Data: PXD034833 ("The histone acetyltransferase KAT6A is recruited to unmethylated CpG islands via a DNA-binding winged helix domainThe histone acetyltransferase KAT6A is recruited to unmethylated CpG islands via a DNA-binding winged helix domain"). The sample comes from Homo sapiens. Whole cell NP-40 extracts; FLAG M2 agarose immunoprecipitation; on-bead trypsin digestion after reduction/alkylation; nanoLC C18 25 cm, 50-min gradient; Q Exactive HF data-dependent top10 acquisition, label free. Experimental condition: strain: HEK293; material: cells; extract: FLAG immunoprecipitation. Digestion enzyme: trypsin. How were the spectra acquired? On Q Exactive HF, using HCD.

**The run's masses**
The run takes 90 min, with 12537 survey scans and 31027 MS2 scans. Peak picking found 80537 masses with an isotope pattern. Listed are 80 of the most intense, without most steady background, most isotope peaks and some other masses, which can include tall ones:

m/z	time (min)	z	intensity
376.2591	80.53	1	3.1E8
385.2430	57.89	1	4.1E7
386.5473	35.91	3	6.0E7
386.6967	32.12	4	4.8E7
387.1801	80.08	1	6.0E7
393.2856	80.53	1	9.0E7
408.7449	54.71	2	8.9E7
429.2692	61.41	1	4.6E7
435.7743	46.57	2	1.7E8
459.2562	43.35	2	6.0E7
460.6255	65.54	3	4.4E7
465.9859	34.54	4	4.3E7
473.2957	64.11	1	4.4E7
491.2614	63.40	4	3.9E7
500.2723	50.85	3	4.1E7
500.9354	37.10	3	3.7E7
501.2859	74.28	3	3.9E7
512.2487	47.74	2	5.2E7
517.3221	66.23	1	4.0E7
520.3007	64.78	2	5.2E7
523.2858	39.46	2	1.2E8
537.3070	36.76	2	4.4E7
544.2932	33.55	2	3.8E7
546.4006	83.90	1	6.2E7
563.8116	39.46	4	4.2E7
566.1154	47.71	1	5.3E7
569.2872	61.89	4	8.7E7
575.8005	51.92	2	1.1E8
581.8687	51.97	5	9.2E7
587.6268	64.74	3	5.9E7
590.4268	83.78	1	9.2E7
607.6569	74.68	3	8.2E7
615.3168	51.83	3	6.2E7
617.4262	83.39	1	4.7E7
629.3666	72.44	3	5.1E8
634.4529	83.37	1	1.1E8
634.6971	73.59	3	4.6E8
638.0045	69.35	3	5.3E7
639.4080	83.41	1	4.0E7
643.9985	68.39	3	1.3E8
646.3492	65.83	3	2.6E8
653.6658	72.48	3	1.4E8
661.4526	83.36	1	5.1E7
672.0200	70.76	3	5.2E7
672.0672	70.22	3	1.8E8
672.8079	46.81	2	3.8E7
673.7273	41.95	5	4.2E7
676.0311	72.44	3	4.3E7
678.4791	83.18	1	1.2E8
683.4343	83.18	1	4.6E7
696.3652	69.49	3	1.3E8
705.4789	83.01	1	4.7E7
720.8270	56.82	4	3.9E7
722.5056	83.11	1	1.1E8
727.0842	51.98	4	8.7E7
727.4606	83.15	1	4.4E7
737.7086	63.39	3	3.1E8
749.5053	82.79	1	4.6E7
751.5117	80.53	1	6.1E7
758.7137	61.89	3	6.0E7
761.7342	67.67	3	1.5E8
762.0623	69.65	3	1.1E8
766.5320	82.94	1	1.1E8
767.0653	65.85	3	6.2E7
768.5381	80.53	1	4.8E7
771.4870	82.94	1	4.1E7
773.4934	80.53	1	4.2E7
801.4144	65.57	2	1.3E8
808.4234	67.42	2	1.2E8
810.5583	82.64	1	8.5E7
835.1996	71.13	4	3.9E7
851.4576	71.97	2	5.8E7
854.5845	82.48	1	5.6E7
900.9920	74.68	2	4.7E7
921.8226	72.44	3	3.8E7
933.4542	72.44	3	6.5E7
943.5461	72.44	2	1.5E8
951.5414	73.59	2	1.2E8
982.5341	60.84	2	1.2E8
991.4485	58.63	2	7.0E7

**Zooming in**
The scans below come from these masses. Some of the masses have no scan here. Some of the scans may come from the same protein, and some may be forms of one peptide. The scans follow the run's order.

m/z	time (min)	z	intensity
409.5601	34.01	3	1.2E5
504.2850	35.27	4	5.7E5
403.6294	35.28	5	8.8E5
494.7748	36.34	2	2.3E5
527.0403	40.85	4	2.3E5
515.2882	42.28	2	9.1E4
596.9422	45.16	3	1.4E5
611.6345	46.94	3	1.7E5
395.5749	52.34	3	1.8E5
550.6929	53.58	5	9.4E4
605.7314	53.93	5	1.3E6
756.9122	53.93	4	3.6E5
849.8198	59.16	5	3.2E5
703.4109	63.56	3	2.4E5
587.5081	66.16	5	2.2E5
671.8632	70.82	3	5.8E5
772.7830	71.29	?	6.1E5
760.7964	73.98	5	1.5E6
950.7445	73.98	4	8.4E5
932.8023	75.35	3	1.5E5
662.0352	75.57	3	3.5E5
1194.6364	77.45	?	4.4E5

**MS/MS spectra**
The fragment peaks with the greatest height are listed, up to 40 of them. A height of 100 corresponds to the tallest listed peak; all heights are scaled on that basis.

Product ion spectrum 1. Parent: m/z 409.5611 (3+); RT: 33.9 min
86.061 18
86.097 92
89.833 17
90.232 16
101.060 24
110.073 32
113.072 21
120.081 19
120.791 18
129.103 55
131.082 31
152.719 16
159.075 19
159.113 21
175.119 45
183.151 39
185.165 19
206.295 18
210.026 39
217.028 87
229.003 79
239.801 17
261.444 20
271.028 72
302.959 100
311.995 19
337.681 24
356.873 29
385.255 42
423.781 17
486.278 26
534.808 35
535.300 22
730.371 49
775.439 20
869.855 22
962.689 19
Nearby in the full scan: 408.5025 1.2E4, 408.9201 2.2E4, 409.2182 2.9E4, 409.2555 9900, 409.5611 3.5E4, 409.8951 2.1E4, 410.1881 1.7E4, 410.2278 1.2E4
Candidates:
#1 GTPIKC[+57.0215]GQPIR (firm, 99%)
Protein: Stromal cell-derived factor 2 (SDF2, Q99470)
Matched peaks: {"imm. L/I": 86.097, "a2": 131.082, "b2": 159.075, "y1": 175.119, "y9^3": 356.873, "y3": 385.255, "y8^2": 486.278, "y9^2": 534.808, "y6": 730.371}

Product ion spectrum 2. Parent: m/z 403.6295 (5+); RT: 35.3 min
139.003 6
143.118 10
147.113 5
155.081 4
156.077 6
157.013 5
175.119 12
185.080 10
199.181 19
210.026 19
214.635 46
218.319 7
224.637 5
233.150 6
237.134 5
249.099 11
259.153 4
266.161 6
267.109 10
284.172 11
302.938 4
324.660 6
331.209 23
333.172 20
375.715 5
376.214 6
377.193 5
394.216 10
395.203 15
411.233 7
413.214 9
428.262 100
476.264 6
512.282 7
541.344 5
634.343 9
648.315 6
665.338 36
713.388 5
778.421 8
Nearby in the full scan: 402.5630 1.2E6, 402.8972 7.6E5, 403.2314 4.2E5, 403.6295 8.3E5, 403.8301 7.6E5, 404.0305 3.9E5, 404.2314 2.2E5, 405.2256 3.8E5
Candidates:
#1 LIKVHLDKAQQNNVEHK (good, 90%)
Protein: Small ribosomal subunit protein eS7 (RPS7, P62081)
Matched peaks: {"y1": 147.113, "a2": 199.181, "y2-H2O": 266.161, "y2": 284.172, "y3-H2O": 395.203, "y3": 413.214, "y4": 512.282, "y16^3": 634.343}
Likely also present: KGHAVGDIPGVR, charge 3, m/z 402.56; its peaks: y1 175.119, y3 331.209, b4 394.216, y4 428.262, y5 541.344, b7 665.338, b8 778.421

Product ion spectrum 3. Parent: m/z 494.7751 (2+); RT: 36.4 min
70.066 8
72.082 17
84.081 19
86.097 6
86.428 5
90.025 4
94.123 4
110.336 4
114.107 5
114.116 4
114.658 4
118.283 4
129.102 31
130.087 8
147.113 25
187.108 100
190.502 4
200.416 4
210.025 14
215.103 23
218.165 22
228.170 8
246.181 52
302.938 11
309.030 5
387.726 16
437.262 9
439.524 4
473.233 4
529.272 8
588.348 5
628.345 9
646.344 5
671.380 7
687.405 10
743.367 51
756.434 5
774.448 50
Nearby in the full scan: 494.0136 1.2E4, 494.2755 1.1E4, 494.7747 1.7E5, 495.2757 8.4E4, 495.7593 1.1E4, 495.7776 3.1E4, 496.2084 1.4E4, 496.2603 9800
Candidates:
#1 DVSGLRDVK (firm, 98%)
Protein: GTP-binding protein 4 (GTPBP4, Q9BZE4)
Matched peaks: {"imm. V": 72.082, "imm. K-NH3": 84.081, "imm. L/I": 86.097, "y1-H2O": 129.102, "y1-NH3": 130.087, "y1": 147.113, "a2": 187.108, "b2": 215.103, "y2-H2O": 228.170, "y2": 246.181, "y7^2": 387.726, "y8^2": 437.262, "b6": 628.345, "y6": 687.405, "b7": 743.367, "y7-H2O": 756.434, "y7": 774.448}

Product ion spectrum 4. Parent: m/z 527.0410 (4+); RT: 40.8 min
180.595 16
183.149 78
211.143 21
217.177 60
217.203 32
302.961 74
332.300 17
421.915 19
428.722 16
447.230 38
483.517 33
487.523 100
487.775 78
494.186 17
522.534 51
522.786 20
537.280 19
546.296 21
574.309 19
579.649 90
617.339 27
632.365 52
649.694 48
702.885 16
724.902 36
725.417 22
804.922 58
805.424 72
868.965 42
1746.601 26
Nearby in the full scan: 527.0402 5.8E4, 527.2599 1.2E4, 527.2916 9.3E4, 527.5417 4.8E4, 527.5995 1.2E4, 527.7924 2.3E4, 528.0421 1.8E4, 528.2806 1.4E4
Candidates:
#1 GTPIKC[+57.0215]GQPIRLTHVNTGR (good, 90%)
Protein: Stromal cell-derived factor 2 (SDF2, Q99470)
Matched peaks: {"int. PI-CO": 183.149, "int. PI": 211.143, "y11^3": 421.915, "y4": 447.230, "y17^4": 487.523, "y17^4 iso1": 487.775, "precursor-H2O^4": 522.534, "precursor-NH3^4": 522.786, "y5": 546.296, "y15^3": 579.649, "y16^3": 617.339, "y11^2": 632.365, "y17^3": 649.694, "b13-H2O^2": 702.885, "y13^2": 724.902, "y14^2": 804.922, "y14^2 iso1": 805.424, "y15^2": 868.965}

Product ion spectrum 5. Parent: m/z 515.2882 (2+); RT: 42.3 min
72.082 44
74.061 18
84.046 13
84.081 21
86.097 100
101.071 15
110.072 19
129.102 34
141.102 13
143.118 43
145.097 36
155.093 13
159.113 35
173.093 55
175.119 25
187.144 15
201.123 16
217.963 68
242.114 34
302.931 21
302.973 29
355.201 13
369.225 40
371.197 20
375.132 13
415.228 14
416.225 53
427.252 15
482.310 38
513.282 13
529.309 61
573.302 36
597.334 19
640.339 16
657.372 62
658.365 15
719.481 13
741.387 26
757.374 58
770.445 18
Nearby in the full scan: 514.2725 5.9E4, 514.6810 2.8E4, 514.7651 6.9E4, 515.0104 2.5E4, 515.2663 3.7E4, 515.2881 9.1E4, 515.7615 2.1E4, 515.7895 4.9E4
Candidates:
#1 ASTLQLGSPR (firm, 99%)
Protein: FAST kinase domain-containing protein 5, mitochondrial (FASTKD5, Q7L8L6)
Matched peaks: {"imm. T": 74.061, "imm. Q-NH3": 84.046, "imm. L/I": 86.097, "imm. Q": 101.071, "y1": 175.119, "b3-H2O": 242.114, "b4-H2O": 355.201, "y4": 416.225, "y8-H2O^2": 427.252, "y5": 529.309, "y6-NH3": 640.339, "y6": 657.372, "y7": 770.445}

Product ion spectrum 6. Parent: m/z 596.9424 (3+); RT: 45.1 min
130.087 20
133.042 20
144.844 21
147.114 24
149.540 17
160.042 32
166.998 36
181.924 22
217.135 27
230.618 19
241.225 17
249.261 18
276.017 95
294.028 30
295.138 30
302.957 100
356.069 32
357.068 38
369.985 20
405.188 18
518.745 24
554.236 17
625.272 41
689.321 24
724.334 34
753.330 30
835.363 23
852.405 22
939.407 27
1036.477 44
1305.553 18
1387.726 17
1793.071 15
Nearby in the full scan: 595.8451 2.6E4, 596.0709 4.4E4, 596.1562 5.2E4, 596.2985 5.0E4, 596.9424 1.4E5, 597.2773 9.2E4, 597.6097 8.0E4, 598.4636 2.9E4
Candidates:
#1 EVHGMAQPSQNNYWK (good, 90%)
Protein: Stromal cell-derived factor 2 (SDF2, Q99470)
Matched peaks: {"y1-NH3": 130.087, "y1": 147.114, "b4-H2O": 405.188, "y8^2": 518.745, "b5": 554.236, "b6": 625.272, "y5": 724.334, "b7": 753.330, "y6-NH3": 835.363, "y6": 852.405, "y8": 1036.477}

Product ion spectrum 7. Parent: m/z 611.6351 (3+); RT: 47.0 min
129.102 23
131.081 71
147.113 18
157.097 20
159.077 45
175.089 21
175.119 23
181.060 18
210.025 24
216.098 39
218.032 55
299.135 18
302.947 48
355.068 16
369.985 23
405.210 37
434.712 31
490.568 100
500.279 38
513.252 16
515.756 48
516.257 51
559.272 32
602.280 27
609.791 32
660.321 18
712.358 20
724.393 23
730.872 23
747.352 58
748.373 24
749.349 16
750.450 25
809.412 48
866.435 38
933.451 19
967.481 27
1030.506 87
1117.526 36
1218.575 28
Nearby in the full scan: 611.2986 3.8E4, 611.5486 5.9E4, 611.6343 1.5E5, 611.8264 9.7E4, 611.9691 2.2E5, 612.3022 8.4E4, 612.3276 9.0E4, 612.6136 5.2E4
Candidates:
#1 SASQGALTSPSVSFSNHR (firm, 99%)
Protein: Rho GTPase-activating protein 21 (ARHGAP21, Q5T5U3)
Matched peaks: {"a2": 131.081, "b2": 159.077, "y1": 175.119, "y4": 513.252, "y9^2": 515.756, "y9^2 iso1": 516.257, "y10^2": 559.272, "y11^2": 609.791, "y5": 660.321, "y6": 747.352, "y8": 933.451, "y9": 1030.506, "y11": 1218.575}

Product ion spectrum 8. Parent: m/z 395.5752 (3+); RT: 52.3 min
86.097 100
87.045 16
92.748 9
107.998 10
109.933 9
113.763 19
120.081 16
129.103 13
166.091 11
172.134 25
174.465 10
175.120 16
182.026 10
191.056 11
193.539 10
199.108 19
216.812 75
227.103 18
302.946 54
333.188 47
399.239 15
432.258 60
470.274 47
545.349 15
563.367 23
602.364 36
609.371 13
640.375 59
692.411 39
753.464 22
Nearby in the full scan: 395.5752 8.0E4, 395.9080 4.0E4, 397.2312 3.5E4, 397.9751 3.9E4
Candidates:
#1 RLEALGLVSAR (firm, 99%)
Protein: Ras GTPase-activating-like protein IQGAP3 (IQGAP3, Q86VI3)
Matched peaks: {"imm. L/I": 86.097, "y1": 175.120, "y3": 333.188, "b3": 399.239, "y4": 432.258, "b4": 470.274, "y6": 602.364, "b6": 640.375, "b7": 753.464}

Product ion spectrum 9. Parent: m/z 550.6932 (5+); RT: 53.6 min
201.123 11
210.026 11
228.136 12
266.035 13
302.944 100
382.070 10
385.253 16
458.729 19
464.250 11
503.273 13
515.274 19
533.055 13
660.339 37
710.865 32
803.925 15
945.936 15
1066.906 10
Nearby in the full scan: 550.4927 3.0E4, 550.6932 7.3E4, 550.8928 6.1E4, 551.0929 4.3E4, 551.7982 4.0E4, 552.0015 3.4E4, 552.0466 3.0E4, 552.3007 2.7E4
Candidates:
#1 FKHSSTEVLLSVTGEQYGRPISGQK picked at isotope +1 (good, 90%)
Protein: Stromal cell-derived factor 2 (SDF2, Q99470)
Matched peaks: {"b8^2": 458.729, "y9^2": 503.273, "b9^2": 515.274, "y12^2": 660.339, "y13^2": 710.865, "y15^2": 803.925}

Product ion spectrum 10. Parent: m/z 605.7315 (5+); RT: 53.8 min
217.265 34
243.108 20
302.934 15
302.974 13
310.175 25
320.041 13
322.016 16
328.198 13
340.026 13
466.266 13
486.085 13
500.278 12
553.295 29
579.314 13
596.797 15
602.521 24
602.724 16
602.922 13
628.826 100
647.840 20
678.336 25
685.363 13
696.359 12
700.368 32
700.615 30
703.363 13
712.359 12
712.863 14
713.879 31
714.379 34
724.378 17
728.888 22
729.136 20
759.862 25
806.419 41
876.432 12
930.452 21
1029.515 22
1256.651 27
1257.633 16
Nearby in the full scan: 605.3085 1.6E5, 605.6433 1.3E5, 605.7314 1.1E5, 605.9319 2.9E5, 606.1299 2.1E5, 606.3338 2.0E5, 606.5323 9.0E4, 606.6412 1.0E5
Candidates:
#1 LIKVHLDKAQQNNVEHKVETFSGVYK (good, 90%)
Protein: Small ribosomal subunit protein eS7 (RPS7, P62081)
Matched peaks: {"y2": 310.175, "int. KAQ": 328.198, "y4": 466.266, "y5": 553.295, "y10^2": 579.314, "y11^2": 647.840, "y6": 700.368, "y12-H2O^2": 703.363, "y12^2": 712.359, "y12^2 iso1": 712.863, "y8": 930.452, "y9": 1029.515}

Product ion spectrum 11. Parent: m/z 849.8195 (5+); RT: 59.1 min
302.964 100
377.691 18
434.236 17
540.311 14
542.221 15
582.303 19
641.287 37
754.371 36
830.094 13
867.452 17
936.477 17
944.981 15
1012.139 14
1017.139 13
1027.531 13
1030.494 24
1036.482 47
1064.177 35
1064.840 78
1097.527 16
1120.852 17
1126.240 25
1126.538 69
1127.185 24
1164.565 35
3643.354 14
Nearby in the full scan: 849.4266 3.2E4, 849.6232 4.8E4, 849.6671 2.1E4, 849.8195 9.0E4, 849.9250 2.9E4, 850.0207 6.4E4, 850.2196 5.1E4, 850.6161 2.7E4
Candidates:
#1 HSSTEVLLSVTGEQYGRPISGQKEVHGMAQPSQNNYWK picked at isotope +2 (tentative, 55%)
Protein: Stromal cell-derived factor 2 (SDF2, Q99470), if the peptide is right
Matched peaks: {"b7^2": 377.691, "b8^2": 434.236, "b5": 542.221, "b6": 641.287, "b7": 754.371, "b8": 867.452, "b9-H2O": 936.477, "y27^3": 1030.494, "y8": 1036.482, "y28^3": 1064.177, "y9": 1164.565}

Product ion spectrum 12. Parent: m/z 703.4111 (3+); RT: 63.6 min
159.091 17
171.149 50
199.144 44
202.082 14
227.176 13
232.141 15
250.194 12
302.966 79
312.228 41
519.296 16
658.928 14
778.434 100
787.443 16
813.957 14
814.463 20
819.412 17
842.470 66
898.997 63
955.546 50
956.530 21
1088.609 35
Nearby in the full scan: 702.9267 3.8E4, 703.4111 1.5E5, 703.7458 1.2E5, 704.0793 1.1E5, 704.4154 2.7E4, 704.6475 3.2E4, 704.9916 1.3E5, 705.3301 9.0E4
Candidates:
#1 VVLLGAPNAGKSTLSNQLLGR (good, 90%)
Protein: GTPase Era, mitochondrial (ERAL1, O75616)
Matched peaks: {"a2": 171.149, "b2": 199.144, "int. SN": 202.082, "int. LL": 227.176, "y2": 232.141, "b3": 312.228, "y15^2": 778.434, "y7": 787.443, "y16^2": 813.957, "y16^2 iso1": 814.463, "y17^2": 842.470, "y18^2": 898.997, "y19^2": 955.546, "y10": 1088.609}

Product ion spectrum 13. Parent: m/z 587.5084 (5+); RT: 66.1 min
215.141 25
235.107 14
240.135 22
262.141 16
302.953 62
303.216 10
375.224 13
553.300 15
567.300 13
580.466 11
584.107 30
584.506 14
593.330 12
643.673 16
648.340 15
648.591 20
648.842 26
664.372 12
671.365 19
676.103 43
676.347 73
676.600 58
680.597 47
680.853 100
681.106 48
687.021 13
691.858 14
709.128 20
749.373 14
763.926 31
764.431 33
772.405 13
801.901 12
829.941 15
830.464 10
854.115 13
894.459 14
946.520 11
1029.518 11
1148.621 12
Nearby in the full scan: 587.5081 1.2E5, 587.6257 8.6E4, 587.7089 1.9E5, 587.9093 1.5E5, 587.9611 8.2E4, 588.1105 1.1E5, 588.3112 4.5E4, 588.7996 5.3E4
Candidates: unassigned

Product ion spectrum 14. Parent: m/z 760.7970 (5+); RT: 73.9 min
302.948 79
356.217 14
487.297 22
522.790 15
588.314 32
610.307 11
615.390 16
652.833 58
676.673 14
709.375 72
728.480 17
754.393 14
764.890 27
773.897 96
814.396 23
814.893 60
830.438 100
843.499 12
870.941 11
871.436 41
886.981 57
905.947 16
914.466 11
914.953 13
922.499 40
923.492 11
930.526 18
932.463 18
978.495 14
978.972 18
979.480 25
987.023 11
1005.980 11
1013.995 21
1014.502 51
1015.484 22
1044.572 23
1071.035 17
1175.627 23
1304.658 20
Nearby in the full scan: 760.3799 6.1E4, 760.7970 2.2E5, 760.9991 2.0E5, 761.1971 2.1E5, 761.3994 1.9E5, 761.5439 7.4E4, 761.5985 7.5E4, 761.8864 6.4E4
Candidates:
#1 IVKPN[+0.9840]GEKPDEFESGISQALLELEMNSDLKAQLR (good, 85%)
#2 IVKPNGEKPDEFESGISQ[+0.9840]ALLELEMNSDLKAQLR (speculative, 10%)
These differ only in where the modification sits.
Protein: Small ribosomal subunit protein eS7 (RPS7, P62081)
Matched peaks, assuming the first: {"int. LLE": 356.217, "y4": 487.297, "y9^2": 522.790, "y10^2": 588.314, "b17^3": 610.307, "y5": 615.390, "y11^2": 652.833, "b19^3": 676.673, "y12^2": 709.375, "y6": 728.480, "y13-H2O^2": 764.890, "y13^2": 773.897, "b15^2": 814.893, "y14^2": 830.438, "y7": 843.499, "b16^2": 871.436, "y15^2": 886.981, "b17-H2O^2": 905.947, "b17^2": 914.953, "y16^2": 922.499, "y8": 930.526, "y26^3": 978.495, "b18^2": 978.972, "b18^2 iso1": 979.480, "b19-NH3^2": 1005.980, "b19^2": 1014.502, "y9": 1044.572, "b20^2": 1071.035, "y10": 1175.627, "y11": 1304.658}

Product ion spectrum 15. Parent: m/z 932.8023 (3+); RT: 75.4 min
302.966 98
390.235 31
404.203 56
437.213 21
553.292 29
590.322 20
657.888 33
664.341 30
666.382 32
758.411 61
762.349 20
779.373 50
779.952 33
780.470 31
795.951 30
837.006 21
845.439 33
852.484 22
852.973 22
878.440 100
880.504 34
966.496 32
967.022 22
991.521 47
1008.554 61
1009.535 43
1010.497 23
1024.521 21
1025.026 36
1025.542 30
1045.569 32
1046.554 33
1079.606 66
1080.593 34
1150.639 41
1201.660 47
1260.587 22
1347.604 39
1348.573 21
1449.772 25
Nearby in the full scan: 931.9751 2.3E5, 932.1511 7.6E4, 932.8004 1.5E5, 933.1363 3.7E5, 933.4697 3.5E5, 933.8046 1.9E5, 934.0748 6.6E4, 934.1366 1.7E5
Candidates:
#1 MKFDIFEDYASPTTAAQTLLYTAAK (good, 90%)
Protein: Importin-8 (IPO8, O15397)
Matched peaks: {"y4": 390.235, "y5": 553.292, "y6": 666.382, "y8": 880.504, "y9-NH3": 991.521, "y9": 1008.554, "y10": 1079.606, "y11": 1150.639, "y23-NH3^2": 1260.587, "b11": 1347.604, "y14": 1449.772}

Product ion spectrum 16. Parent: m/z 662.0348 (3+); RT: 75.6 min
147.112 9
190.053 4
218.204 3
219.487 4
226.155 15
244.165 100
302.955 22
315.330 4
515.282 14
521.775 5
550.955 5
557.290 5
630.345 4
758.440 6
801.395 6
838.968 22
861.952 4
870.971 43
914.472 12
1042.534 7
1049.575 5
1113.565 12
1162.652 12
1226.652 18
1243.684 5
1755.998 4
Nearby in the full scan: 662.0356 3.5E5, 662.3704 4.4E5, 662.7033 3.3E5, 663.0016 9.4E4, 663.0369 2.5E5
Candidates:
#1 [+42.0106]-M[+15.9949]DLNRIIQALKGTIDPK (firm, 99%)
Protein: Importin-8 (IPO8, O15397)
Matched peaks: {"y1": 147.112, "b1": 190.053, "y2-H2O": 226.155, "y2": 244.165, "b8^2": 521.775, "b9^2": 557.290, "y6": 630.345, "y7": 758.440, "b6": 801.395, "b15-H2O^2": 861.952, "b15^2": 870.971, "b7": 914.472, "b8": 1042.534, "b9-CH4SO": 1049.575, "b9": 1113.565, "b10-CH4SO": 1162.652, "b10": 1226.652}

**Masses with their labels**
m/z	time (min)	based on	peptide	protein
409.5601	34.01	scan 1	GTPIKC[+57.0215]GQPIR	SDF2
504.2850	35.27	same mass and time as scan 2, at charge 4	LIKVHLDKAQQNNVEHK	RPS7
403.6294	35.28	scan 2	LIKVHLDKAQQNNVEHK	RPS7
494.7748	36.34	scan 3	DVSGLRDVK	GTPBP4
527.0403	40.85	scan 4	GTPIKC[+57.0215]GQPIRLTHVNTGR	SDF2
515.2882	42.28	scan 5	ASTLQLGSPR	FASTKD5
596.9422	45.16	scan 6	EVHGMAQPSQNNYWK	SDF2
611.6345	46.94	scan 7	SASQGALTSPSVSFSNHR	ARHGAP21
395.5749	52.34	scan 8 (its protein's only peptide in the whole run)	RLEALGLVSAR	IQGAP3 (rests on one peptide)
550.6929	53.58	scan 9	FKHSSTEVLLSVTGEQYGRPISGQK picked at isotope +1	SDF2
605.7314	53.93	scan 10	LIKVHLDKAQQNNVEHKVETFSGVYK	RPS7
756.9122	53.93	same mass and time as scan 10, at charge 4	LIKVHLDKAQQNNVEHKVETFSGVYK	RPS7
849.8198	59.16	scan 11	HSSTEVLLSVTGEQYGRPISGQKEVHGMAQPSQNNYWK picked at isotope +2 (uncertain)	SDF2, if the peptide is right
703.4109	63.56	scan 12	VVLLGAPNAGKSTLSNQLLGR	ERAL1
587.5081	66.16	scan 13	not assigned	-
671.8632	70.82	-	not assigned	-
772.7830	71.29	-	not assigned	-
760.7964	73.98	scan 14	IVKPN[+0.9840]GEKPDEFESGISQALLELEMNSDLKAQLR (site uncertain)	RPS7
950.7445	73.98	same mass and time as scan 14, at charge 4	IVKPN[+0.9840]GEKPDEFESGISQALLELEMNSDLKAQLR (site uncertain)	RPS7
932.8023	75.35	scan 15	MKFDIFEDYASPTTAAQTLLYTAAK	IPO8
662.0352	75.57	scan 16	[+42.0106]-M[+15.9949]DLNRIIQALKGTIDPK	IPO8
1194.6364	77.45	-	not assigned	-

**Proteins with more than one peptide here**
- Scans 1, 4, 6 and 9: 4 peptides of Stromal cell-derived factor 2 (SDF2, Q99470). These scans cover residues 83-101 and 150-189 of its 211 residues. Scan 11 may belong here too.
- Scans 2, 10 and 14: 3 peptides of Small ribosomal subunit protein eS7 (RPS7, P62081). These scans cover residues 8-41 and 153-178 of its 194 residues.
- Scans 15 and 16: 2 peptides of Importin-8 (IPO8, O15397). These scans cover residues 1-17 and 379-403 of its 1037 residues.